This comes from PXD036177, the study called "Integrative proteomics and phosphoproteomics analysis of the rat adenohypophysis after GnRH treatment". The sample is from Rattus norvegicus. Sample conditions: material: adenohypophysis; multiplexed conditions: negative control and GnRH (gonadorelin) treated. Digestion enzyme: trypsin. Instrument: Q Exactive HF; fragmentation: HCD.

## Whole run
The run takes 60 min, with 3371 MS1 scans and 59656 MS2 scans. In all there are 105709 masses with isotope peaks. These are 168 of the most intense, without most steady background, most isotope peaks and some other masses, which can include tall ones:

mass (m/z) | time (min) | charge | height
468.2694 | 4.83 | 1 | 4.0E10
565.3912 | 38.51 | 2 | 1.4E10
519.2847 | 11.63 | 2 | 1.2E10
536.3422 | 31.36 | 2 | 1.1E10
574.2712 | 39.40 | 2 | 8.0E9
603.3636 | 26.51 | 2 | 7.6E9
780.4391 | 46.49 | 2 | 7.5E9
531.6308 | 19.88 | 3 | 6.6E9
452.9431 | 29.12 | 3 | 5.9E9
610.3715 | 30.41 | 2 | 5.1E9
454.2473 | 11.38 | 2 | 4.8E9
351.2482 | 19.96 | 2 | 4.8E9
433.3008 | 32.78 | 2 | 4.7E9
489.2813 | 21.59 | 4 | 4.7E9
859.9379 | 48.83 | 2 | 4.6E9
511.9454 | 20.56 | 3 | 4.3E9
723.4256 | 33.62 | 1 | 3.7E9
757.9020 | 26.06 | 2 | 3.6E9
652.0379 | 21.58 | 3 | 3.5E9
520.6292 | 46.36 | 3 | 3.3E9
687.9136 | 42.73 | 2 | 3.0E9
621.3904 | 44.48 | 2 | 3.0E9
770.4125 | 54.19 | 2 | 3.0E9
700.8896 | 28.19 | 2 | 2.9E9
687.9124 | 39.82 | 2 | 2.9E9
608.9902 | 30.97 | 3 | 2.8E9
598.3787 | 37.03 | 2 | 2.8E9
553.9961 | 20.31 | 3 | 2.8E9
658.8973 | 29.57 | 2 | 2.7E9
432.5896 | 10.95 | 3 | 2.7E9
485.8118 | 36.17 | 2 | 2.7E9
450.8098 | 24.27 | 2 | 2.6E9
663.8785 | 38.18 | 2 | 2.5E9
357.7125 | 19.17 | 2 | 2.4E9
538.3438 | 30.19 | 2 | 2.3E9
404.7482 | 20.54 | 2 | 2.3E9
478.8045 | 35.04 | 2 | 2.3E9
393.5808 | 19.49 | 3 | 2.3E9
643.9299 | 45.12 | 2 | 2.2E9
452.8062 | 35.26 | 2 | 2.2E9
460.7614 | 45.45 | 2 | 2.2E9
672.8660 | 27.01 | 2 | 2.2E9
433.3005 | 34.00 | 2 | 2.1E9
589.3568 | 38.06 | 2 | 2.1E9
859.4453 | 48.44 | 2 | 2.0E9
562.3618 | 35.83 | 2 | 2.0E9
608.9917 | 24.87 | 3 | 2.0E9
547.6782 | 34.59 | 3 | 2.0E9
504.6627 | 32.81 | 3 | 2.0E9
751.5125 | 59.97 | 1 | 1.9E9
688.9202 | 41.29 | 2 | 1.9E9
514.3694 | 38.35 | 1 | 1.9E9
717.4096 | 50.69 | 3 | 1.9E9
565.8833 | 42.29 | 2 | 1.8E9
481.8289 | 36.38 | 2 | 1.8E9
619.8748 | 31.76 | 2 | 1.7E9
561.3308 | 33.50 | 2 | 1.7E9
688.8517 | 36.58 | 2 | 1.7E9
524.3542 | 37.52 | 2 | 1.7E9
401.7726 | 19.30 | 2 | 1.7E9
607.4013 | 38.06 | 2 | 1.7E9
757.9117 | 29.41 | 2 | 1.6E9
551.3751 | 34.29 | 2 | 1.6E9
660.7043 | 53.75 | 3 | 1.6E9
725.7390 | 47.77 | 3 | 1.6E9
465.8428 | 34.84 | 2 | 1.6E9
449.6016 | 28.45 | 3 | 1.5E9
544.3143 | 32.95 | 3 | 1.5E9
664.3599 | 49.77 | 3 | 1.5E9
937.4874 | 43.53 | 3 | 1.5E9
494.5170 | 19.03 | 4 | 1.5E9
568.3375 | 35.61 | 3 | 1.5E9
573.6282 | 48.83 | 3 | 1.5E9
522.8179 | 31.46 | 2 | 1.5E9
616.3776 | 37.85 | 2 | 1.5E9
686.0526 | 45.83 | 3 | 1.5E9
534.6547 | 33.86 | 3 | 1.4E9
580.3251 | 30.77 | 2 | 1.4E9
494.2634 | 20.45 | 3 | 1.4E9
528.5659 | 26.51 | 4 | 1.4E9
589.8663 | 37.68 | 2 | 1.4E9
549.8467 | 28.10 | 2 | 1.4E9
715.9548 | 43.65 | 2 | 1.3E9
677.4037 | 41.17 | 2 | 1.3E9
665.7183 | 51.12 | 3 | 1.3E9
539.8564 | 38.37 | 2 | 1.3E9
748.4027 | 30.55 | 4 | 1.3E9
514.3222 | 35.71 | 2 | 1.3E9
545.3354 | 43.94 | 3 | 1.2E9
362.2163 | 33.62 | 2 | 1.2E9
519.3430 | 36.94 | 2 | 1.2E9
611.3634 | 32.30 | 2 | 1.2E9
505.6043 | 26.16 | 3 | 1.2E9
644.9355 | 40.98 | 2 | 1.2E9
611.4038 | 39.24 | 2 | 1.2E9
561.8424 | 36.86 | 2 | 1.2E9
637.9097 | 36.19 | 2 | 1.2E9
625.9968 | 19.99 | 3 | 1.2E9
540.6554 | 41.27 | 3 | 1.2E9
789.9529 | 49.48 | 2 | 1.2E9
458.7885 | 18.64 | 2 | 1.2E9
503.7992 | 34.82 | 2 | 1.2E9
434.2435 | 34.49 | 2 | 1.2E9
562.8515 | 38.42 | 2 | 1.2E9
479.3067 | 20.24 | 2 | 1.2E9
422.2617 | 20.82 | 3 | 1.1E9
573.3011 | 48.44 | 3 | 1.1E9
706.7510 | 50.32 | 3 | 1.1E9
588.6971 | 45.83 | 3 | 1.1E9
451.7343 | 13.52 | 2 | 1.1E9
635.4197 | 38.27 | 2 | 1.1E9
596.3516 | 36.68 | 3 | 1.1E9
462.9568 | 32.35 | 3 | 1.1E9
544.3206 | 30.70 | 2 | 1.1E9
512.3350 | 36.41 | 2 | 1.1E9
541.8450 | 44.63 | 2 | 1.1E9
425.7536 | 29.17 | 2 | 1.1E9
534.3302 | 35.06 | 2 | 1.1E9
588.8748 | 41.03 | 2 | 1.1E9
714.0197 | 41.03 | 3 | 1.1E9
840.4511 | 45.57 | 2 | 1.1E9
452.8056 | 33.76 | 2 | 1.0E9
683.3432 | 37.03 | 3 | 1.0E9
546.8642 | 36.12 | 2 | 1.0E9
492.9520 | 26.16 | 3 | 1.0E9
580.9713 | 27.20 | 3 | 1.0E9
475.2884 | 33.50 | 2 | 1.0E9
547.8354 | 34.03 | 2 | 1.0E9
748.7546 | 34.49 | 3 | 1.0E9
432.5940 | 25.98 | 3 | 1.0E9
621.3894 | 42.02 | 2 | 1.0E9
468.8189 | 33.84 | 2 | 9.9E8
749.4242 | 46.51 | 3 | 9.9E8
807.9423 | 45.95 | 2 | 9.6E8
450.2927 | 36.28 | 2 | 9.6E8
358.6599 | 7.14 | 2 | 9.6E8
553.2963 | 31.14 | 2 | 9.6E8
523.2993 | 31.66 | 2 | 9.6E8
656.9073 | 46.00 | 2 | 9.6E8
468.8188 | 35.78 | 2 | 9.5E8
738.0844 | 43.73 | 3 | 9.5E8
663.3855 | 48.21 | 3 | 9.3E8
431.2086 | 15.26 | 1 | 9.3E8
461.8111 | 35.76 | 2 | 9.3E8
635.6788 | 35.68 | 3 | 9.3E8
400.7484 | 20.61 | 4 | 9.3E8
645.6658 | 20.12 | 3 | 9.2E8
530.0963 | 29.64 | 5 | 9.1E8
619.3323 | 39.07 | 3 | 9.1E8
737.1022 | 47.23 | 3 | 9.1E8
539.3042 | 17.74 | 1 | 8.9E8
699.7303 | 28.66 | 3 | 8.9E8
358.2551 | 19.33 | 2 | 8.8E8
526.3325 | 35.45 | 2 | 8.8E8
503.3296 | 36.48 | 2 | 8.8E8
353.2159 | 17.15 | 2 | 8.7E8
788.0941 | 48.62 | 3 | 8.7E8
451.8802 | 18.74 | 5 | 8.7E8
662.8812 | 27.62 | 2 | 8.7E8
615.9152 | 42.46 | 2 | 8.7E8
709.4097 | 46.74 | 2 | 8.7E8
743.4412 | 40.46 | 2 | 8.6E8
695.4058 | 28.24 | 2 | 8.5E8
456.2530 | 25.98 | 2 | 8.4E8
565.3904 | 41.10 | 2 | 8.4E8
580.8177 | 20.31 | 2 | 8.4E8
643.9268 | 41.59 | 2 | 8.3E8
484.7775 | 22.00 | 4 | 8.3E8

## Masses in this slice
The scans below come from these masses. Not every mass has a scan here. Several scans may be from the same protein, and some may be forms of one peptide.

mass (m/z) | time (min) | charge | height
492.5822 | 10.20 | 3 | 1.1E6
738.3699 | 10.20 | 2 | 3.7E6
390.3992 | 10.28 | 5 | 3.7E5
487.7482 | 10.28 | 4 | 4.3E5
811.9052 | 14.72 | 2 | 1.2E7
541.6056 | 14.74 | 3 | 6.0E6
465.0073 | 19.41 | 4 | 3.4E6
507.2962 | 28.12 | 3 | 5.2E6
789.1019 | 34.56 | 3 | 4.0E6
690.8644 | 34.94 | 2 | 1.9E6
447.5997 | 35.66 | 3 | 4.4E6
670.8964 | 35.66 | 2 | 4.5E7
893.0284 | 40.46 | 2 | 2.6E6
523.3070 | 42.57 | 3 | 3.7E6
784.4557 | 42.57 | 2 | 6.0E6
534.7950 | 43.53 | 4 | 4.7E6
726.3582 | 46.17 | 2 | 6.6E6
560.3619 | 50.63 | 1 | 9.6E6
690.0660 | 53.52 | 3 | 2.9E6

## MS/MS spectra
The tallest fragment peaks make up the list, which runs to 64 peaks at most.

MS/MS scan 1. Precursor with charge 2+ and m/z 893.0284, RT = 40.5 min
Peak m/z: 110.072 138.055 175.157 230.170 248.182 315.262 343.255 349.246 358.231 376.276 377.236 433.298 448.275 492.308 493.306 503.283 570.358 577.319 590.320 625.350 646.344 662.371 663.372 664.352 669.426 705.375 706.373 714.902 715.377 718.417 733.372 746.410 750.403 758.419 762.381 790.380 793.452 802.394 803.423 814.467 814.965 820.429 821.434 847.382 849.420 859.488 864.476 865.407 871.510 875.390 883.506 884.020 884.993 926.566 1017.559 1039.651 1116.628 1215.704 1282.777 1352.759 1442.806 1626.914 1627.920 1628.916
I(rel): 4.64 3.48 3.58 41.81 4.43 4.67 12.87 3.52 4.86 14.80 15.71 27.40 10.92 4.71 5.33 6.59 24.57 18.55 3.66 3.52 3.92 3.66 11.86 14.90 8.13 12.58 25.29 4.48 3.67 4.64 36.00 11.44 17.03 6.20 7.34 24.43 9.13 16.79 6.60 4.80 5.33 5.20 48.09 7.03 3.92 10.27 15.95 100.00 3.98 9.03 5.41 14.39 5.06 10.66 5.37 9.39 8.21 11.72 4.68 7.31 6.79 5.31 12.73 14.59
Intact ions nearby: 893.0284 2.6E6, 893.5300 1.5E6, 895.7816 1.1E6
Interpretation: (tmt)-LC(cam)SGVLGTVVHGK(tmt)
Estimated confidence: 99%
Peak assignments:
intact tag 230.170
y2 433.298
y3 570.358
y1 376.276
p-18(2+) 884.020
b1 343.255
b10 1215.704
b5 746.410
y7 926.566
b6 859.488
y8 1039.651
b9 1116.628
y4 669.426
b11 1352.759
y12 1442.806
b2 503.283
b8 1017.559
y11 1282.777
a1 315.262
imm(H) 110.072
a5 718.417
b3 590.320

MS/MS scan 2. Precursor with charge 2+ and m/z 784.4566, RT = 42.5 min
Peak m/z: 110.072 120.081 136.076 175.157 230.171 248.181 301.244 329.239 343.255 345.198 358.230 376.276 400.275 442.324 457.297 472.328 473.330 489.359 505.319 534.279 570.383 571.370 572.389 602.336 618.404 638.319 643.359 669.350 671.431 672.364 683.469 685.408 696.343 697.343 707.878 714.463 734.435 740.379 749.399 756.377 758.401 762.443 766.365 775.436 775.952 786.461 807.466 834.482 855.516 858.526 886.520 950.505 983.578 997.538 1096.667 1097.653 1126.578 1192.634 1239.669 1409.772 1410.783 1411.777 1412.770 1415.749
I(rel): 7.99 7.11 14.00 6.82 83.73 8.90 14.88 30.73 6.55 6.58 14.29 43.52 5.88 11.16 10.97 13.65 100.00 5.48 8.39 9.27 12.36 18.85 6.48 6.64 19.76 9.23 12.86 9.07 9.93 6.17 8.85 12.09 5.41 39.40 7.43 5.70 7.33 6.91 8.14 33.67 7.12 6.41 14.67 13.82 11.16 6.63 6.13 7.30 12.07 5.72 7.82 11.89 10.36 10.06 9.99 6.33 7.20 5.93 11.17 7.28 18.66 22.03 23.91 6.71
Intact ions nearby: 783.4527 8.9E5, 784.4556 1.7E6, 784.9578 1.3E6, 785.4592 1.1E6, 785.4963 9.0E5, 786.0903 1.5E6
Interpretation: (tmt)-VIEYTDLEK(tmt)
Estimated confidence: 99%
Peak assignments:
intact tag 230.171
y1 376.276
b1 329.239
y3 618.404
b3 571.370
a1 301.244
imm(Y) 136.076
b6 950.505
y8 1239.669
b2 442.324
y6 997.538
y2 505.319
b4 734.435
y5 834.482
y7 1126.578
b8 1192.634
Another precursor seems to contribute: (tmt)-QVLLGDQIPK(tmt)/2 at m/z 784.99, with b2 457.297, y2 473.330, b3 570.383, b4 683.469, b6 855.516, y6 886.520, b7 983.578

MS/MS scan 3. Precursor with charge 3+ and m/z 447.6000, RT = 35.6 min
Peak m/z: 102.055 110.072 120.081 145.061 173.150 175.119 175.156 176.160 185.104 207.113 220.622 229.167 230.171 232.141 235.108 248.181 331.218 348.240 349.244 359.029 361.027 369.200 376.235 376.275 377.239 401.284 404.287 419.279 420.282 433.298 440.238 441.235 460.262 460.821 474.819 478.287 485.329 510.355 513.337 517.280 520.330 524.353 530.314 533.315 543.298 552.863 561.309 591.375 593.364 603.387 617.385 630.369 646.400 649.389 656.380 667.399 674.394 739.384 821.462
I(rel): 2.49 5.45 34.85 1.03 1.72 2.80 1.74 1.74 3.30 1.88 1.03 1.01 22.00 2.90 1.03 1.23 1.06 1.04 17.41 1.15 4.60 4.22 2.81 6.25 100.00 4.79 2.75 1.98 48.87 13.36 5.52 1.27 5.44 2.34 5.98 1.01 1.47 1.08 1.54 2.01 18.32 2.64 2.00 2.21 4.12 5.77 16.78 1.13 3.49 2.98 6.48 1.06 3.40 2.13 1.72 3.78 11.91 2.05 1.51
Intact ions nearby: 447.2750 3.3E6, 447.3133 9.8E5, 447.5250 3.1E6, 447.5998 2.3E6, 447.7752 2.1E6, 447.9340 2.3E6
Interpretation: (tmt)-TETLFSGK(tmt)
Estimated confidence: 99%
Peak assignments:
imm(F) 120.081
intact tag 230.171
y3 520.330
b3 561.309
y2 433.298
b4 674.394
y1 376.275
b2 460.262
b3-18 543.298
y4 667.399
a4 646.400
imm(E) 102.055
a3 533.315
y4-18 649.389
b4-18 656.380
b5 821.462
b1 331.218

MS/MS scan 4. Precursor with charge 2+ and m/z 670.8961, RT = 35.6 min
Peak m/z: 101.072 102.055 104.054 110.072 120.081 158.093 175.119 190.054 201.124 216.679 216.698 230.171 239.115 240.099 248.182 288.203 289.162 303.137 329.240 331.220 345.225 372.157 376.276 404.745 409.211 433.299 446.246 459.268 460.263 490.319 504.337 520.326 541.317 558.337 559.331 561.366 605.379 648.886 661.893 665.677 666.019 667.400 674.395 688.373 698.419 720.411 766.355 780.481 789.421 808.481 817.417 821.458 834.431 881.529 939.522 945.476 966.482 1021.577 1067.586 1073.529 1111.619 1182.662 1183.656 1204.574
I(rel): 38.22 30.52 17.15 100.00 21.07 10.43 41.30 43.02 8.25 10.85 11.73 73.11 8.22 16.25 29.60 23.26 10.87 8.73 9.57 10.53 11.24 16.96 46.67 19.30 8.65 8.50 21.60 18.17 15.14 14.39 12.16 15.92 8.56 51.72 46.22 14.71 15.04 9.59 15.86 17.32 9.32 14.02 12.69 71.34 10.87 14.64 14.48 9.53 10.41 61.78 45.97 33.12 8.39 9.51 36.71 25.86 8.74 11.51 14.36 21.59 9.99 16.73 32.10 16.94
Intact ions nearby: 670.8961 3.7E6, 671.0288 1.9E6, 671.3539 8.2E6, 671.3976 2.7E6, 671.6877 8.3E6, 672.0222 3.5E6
The same neutral mass as scan 3, in a different charge state and at about the same time. The peaks in common include scan 3's b1, b2, b4, b5, y1, y2, y3 and y4.
Interpretation: (tmt)-TETLFSGK(tmt)
Estimated confidence: 90%
Peak assignments:
intact tag 230.171
y1 376.276
b5 821.458
imm(E) 102.055
imm(F) 120.081
y3 520.326
p-18(2+) 661.893
b2 460.263
y4 667.400
b4 674.395
b1 331.220
y5 780.481
y6 881.529
y2 433.299
Another precursor seems to contribute: (tmt)-SELEEQQMHLNVGLR/3 at m/z 671.35, with y1 175.119, y2 288.203, y3 345.225, b2 446.246, y5 558.337, b3 559.331, b4 688.373, y7 808.481, b5 817.417, y8 939.522, b6 945.476, y9 1067.586, b7 1073.529, b8 1204.574

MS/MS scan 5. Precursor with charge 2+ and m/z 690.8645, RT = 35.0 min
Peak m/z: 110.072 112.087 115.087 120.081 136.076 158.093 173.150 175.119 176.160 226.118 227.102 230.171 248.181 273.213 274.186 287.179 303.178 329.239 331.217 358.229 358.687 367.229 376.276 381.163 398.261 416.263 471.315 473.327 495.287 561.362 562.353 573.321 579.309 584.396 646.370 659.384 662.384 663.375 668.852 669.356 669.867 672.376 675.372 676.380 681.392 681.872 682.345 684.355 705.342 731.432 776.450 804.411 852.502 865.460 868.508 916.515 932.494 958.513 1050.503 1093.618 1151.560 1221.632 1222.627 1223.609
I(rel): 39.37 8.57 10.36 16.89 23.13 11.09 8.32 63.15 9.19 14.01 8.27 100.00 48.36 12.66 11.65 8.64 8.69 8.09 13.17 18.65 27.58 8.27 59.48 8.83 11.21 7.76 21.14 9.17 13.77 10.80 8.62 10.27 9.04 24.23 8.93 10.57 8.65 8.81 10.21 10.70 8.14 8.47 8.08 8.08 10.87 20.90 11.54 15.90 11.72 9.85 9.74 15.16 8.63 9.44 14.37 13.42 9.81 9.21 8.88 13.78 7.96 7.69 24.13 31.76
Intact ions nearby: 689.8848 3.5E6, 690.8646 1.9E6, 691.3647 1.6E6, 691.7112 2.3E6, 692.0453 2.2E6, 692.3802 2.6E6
Interpretation: (tmt)-TMNEVITGMR
Estimated confidence: 90%
Peak assignments:
intact tag 230.171
y1 175.119
b5 804.411
b1 331.217
b4 705.342
p-17(2+) 682.345
y1-17 158.093
y9 1050.503
imm(R-17) 112.087
y6 676.380

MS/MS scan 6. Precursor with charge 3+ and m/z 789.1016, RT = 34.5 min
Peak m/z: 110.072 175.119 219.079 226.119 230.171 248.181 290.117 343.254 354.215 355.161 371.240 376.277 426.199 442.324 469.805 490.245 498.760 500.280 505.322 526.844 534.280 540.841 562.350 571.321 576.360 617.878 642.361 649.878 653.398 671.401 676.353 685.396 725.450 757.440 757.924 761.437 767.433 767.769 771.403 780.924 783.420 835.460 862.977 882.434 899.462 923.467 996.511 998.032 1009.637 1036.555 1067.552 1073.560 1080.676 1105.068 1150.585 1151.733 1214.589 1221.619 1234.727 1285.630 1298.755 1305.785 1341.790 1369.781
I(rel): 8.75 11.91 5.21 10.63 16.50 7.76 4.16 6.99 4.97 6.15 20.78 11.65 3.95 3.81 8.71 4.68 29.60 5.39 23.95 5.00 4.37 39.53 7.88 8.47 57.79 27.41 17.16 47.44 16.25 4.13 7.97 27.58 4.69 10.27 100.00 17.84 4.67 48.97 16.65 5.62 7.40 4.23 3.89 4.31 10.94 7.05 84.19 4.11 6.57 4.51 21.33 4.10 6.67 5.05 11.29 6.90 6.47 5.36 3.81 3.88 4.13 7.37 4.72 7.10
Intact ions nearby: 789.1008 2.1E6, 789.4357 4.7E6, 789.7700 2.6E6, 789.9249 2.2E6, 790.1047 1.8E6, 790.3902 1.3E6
Interpretation: (tmt)-VRPGSVLAAAM(ox)APQEAAEPVR
Estimated confidence: 99%
Peak assignments:
y9 996.511
b10(2+) 576.360
p-64(3+) 767.769
b11(2+) 649.878
b9(2+) 540.841
y9(2+) 498.760
b12(2+) 685.396
b8(2+) 505.322
y10 1067.552
y3 371.240
y6 642.361
y7 771.403
intact tag 230.171
y1 175.119
y11-64 1150.585
y8 899.462
int PQ 226.119
b7(2+) 469.805
y5 571.321
p-17(3+) 783.420
b12-64 1305.785
b12 1369.781
b9 1080.676
b8 1009.637
y11 1214.589
int PQE 355.161
y4 500.280
y12-64 1221.619
int AM(ox) 219.079
y3-17 354.215
a12 1341.790
y9-17(2+) 490.245
y10(2+) 534.280
y8-17 882.434
int AAM(ox) 290.117
b11 1298.755
b18(2+) 998.032
int APQE 426.199
y12 1285.630

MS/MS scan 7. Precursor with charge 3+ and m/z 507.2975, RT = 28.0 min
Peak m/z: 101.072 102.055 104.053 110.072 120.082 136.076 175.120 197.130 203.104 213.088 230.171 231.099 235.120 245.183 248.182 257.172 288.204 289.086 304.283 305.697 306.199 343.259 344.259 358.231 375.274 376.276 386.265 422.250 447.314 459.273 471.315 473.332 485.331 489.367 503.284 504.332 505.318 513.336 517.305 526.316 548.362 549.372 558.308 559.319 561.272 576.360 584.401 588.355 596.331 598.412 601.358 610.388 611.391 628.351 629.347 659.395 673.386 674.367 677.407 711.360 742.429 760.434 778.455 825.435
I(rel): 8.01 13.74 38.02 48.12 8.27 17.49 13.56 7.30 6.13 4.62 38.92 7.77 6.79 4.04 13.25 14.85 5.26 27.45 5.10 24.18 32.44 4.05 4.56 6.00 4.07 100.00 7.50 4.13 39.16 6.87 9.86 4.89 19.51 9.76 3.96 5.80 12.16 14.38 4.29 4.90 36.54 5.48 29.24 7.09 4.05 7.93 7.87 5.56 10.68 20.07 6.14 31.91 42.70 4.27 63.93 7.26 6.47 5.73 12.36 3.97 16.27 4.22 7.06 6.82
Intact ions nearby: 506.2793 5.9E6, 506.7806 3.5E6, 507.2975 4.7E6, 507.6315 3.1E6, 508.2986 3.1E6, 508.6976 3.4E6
Interpretation: (tmt)-GEAAALTETAK(tmt)
Estimated confidence: 99%
Peak assignments:
y1 376.276
b5 629.347
y2 447.314
intact tag 230.171
y3 548.362
b4 558.308
b6 742.429
imm(E) 102.055
y4 677.407
y4-18 659.395
y5 778.455
a3 459.273
y8(2+) 517.305
y5-18 760.434

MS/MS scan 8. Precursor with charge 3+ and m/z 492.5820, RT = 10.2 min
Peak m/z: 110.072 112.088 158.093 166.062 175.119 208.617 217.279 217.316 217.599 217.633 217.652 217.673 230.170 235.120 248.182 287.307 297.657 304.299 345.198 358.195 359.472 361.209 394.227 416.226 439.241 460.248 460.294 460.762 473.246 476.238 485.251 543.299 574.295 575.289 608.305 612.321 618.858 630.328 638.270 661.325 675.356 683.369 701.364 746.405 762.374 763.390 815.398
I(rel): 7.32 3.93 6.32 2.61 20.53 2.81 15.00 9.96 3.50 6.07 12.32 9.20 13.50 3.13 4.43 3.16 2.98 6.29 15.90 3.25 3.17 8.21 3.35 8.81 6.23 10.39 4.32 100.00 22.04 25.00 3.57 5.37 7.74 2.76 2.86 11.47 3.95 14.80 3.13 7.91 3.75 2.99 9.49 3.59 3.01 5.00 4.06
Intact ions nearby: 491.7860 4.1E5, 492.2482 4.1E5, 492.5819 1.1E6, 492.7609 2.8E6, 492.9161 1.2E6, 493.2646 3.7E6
Interpretation: (tmt)-DPTSANSTGPSGR
Estimated confidence: 99%
Peak assignments:
y5 473.246
y1 175.119
b1 345.198
b4 630.328
intact tag 230.170
b4-18 612.321
b5 701.364
y4 416.226
y7 661.325
y6 574.295
y1-17 158.093
b3 543.299
b6 815.398
imm(R-17) 112.088
y4(2+) 208.617

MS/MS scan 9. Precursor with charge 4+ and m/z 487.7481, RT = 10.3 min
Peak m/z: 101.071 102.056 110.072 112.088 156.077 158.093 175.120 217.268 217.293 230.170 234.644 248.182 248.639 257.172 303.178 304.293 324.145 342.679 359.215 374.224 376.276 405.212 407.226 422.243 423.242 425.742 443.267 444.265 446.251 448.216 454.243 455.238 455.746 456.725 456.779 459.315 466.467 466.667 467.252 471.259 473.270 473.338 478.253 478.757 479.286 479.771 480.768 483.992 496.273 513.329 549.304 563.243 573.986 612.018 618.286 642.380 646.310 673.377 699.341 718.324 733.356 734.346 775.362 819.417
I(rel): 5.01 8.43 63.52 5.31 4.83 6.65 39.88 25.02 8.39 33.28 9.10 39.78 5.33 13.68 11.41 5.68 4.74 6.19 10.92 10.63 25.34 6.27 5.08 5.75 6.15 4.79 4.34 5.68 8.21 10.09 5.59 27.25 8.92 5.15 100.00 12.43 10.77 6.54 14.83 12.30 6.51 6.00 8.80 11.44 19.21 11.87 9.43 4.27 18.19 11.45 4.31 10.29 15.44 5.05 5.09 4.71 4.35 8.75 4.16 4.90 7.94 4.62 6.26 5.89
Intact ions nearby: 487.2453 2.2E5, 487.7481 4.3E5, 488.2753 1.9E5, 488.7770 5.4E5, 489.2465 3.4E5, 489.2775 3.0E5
Interpretation: (tmt)-C(cam)QQEHWHAEHK(tmt)
Estimated confidence: 99%
Peak assignments:
imm(H) 110.072
intact tag 230.170
y1 376.276
y2(2+) 257.172
y2 513.329
imm(E) 102.056
b4 775.362
b7(2+) 618.286
imm(Q) 101.071
b9(2+) 718.324
y5(2+) 425.742
y3 642.380
b3 646.310

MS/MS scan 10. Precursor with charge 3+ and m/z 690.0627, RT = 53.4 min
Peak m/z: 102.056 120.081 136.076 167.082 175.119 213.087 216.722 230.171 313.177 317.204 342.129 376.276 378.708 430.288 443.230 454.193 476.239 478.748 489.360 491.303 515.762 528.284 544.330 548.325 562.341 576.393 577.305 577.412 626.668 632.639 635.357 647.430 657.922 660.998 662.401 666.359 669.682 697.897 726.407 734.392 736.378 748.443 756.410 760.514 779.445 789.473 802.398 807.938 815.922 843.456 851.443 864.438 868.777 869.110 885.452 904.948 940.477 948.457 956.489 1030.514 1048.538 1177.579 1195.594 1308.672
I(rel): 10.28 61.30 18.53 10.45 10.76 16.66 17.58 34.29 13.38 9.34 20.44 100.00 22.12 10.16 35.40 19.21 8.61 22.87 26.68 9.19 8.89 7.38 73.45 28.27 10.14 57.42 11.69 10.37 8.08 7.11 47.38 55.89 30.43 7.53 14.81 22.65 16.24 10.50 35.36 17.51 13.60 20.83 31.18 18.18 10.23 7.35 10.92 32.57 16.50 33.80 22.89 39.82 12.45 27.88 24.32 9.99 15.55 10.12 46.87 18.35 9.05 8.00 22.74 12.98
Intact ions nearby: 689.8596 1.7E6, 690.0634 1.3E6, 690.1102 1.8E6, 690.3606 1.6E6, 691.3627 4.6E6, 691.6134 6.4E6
Interpretation: (ac)-AFPHLQQPSFLLASLK(tmt)
Estimated confidence: 90%
Peak assignments:
y1 376.276
imm(F) 120.081
y3 576.393
y4 647.430
b7 864.438
intact tag 230.171
y2 489.360
b10 1195.594
b9-18 1030.514
y5 760.514
b6 736.378
b11 1308.672
b9-18(2+) 515.762
b10-18 1177.579

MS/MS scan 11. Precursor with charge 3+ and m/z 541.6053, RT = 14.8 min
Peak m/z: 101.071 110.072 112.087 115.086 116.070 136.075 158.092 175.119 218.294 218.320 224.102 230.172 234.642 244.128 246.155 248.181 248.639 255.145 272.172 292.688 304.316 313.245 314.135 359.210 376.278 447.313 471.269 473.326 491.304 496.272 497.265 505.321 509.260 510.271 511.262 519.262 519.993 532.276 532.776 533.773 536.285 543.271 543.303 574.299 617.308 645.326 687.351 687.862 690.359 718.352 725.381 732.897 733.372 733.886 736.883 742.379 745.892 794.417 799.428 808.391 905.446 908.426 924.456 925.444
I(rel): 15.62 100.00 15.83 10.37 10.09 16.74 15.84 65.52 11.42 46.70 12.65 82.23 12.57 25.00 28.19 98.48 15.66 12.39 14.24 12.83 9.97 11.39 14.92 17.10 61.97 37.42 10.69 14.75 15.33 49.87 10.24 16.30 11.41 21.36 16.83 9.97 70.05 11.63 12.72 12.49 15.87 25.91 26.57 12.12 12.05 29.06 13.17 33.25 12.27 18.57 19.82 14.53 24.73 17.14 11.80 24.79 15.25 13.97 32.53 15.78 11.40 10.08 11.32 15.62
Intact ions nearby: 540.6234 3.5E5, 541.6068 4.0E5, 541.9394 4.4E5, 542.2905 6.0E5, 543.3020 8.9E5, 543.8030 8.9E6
Interpretation: (tmt)-QSDGTPYSSAQPR
Estimated confidence: 99%
Peak assignments:
intact tag 230.172
y1 175.119
y6 645.326
b5 718.352
imm(Y) 136.075
y1-17 158.092
imm(R-17) 112.087
y7 808.391
imm(Q) 101.071
y2 272.172
y2-17 255.145
a5 690.359
b4 617.308
y8 905.446
y4 471.269

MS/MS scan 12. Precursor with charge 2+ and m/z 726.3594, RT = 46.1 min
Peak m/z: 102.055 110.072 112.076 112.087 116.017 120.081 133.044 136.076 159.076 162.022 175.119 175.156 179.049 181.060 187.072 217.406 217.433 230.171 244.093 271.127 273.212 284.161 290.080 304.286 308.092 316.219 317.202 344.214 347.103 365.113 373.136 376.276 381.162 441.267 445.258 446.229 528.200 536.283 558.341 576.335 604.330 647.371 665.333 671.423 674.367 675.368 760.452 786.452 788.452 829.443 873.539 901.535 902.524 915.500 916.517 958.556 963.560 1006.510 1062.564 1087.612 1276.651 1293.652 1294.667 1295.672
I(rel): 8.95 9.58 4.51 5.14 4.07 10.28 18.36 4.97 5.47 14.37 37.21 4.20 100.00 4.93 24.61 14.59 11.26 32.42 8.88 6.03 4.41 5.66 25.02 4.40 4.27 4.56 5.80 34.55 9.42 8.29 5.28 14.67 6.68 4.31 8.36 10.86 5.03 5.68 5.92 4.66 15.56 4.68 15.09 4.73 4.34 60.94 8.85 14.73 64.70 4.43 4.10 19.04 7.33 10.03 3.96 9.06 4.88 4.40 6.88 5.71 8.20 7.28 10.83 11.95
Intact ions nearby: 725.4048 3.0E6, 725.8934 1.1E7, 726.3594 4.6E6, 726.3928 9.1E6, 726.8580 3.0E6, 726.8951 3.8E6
Interpretation: (tmt)-NPYALLGEGEC(cam)
Estimated confidence: 99%
Peak assignments:
y1 179.049
b5 788.452
b4 675.368
b1 344.214
intact tag 230.171
y2-18 290.080
int GE 187.072
b6 901.535
imm(C(cam)) 133.044
b3 604.330
y3-18 347.103
b7 958.556
imm(E) 102.055
int GEG 244.093
a5 760.452
y3 365.113
int GE-28 159.076
int GEGE 373.136
imm(Y) 136.076
a4 647.371
a3 576.335
a1 316.219
b2 441.267
y2 308.092
a6 873.539
Another precursor seems to contribute: (tmt)-SQLIDEFVDR/2 at m/z 725.89, with y1 175.119, b2 445.258, y4 536.283, b5 786.452, b6 915.500, b7 1062.564

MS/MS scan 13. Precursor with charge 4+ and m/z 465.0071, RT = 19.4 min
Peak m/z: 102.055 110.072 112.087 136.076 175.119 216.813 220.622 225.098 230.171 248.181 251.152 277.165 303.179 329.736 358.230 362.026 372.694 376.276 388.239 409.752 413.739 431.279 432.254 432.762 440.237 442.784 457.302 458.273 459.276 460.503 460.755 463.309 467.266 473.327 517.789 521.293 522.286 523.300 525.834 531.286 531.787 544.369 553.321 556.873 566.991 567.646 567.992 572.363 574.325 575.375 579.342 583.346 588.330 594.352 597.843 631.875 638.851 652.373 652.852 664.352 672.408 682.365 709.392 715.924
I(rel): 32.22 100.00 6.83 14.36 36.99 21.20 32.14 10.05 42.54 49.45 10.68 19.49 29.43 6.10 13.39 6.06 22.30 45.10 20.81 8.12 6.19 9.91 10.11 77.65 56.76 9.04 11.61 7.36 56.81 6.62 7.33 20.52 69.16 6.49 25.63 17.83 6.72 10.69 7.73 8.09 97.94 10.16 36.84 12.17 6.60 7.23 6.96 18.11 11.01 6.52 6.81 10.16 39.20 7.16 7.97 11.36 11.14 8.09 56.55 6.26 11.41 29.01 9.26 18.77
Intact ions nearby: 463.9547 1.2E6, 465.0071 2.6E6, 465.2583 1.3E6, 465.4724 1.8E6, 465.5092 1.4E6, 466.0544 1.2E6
Interpretation: (tmt)-K(tmt)AC(cam)DELELHQR
Estimated confidence: 99%
Peak assignments:
imm(H) 110.072
b5(2+) 531.787
b4(2+) 467.266
y3 440.237
b7(2+) 652.852
intact tag 230.171
b6(2+) 588.330
y1 175.119
y4 553.321
imm(E) 102.055
y3(2+) 220.622
y2 303.179
y5 682.365
y4(2+) 277.165
int LH 251.152
b8(2+) 709.392
b3(2+) 409.752
p-17(4+) 460.755
imm(R-17) 112.087
p-18(4+) 460.503
y5-18 664.352
b2(2+) 329.736

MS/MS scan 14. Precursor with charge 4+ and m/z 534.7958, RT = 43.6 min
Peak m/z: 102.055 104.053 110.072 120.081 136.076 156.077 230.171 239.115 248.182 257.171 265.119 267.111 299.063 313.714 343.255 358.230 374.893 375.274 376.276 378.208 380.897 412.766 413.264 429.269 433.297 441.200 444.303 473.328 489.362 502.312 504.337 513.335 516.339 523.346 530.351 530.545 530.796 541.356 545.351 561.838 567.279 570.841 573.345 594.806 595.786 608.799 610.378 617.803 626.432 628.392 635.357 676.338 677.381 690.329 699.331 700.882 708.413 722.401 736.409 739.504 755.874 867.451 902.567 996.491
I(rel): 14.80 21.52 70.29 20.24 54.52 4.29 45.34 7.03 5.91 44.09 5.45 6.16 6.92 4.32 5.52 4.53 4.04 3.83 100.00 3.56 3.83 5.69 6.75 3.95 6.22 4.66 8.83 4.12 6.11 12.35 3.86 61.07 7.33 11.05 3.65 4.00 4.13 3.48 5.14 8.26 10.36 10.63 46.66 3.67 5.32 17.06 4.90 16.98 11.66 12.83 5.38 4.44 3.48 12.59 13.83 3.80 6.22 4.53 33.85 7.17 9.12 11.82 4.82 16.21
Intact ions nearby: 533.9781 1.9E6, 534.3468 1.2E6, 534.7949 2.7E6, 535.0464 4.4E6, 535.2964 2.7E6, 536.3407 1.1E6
Interpretation: (tmt)-LTEYMEHTYLIHK(tmt)
Estimated confidence: 99%
Peak assignments:
y1 376.276
imm(H) 110.072
y2 513.335
imm(Y) 136.076
b3 573.345
intact tag 230.171
y2(2+) 257.171
b4 736.409
imm(M) 104.053
b8-18(2+) 608.799
b8(2+) 617.803
b6 996.491
imm(E) 102.055
b9(2+) 699.331
b9-18(2+) 690.329
y6(2+) 502.312
b5 867.451
y7(2+) 570.841
b7(2+) 567.279
b10(2+) 755.874
b2 444.303
y7-18(2+) 561.838
y4 739.504
int HT 239.115
a4 708.413
int EH 267.111
b1 343.255
int TY 265.119
y8(2+) 635.357
a3 545.351
y5 902.567
y3(2+) 313.714
y7(3+) 380.897
y9(2+) 700.882

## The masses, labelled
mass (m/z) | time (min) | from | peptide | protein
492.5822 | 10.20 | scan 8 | (tmt)-DPTSANSTGPSGR | Gprin1
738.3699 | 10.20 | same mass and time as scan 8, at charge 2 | (tmt)-DPTSANSTGPSGR | Gprin1
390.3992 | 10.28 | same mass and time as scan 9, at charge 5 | (tmt)-C(cam)QQEHWHAEHK(tmt) | Zmynd11
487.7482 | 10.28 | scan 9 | (tmt)-C(cam)QQEHWHAEHK(tmt) | Zmynd11
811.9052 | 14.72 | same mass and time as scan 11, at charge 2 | (tmt)-QSDGTPYSSAQPR | Gprin1
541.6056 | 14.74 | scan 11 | (tmt)-QSDGTPYSSAQPR | Gprin1
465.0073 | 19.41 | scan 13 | (tmt)-K(tmt)AC(cam)DELELHQR | Zmynd11
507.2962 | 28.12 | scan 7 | (tmt)-GEAAALTETAK(tmt) | Abcc4
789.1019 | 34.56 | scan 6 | (tmt)-VRPGSVLAAAM(ox)APQEAAEPVR | Gprin1
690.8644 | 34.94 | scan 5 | (tmt)-TMNEVITGMR | Abcc4
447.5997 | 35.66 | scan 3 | (tmt)-TETLFSGK(tmt) | Gprin1
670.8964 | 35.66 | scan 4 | (tmt)-TETLFSGK(tmt) | Gprin1
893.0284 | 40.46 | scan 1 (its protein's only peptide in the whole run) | (tmt)-LC(cam)SGVLGTVVHGK(tmt) | Mtch2 (rests on one peptide)
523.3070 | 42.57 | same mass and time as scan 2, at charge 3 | (tmt)-VIEYTDLEK(tmt) | Abcc4
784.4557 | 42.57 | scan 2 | (tmt)-VIEYTDLEK(tmt) | Abcc4
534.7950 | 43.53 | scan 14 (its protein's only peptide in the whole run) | (tmt)-LTEYMEHTYLIHK(tmt) | Osbpl1a (rests on one peptide)
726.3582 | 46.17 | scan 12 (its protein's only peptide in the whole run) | (tmt)-NPYALLGEGEC(cam) | Gnl1 (rests on one peptide)
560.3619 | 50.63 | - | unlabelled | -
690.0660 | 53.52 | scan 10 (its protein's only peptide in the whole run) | (ac)-AFPHLQQPSFLLASLK(tmt) | Smpd4 (rests on one peptide)

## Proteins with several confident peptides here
- Scans 2, 5 and 7: 3 peptides of ATP-binding cassette subfamily C member 4 (Abcc4, F1M3J4). These scans cover residues 275-284, 1013-1021 and 1279-1289 of its 1325 residues.
- Scans 3, 4, 6, 8 and 11: 4 peptides of G protein-regulated inducer of neurite outgrowth 1 (Gprin1, A0A8I6AJM0). These scans cover residues 330-342, 375-382, 632-644 and 797-817 of its 914 residues.
- Scans 9 and 13: 2 peptides of Zinc finger MYND domain-containing protein 11 (Zmynd11, F7FKH2). These scans cover residues 345-355 and 641-651 of its 658 residues.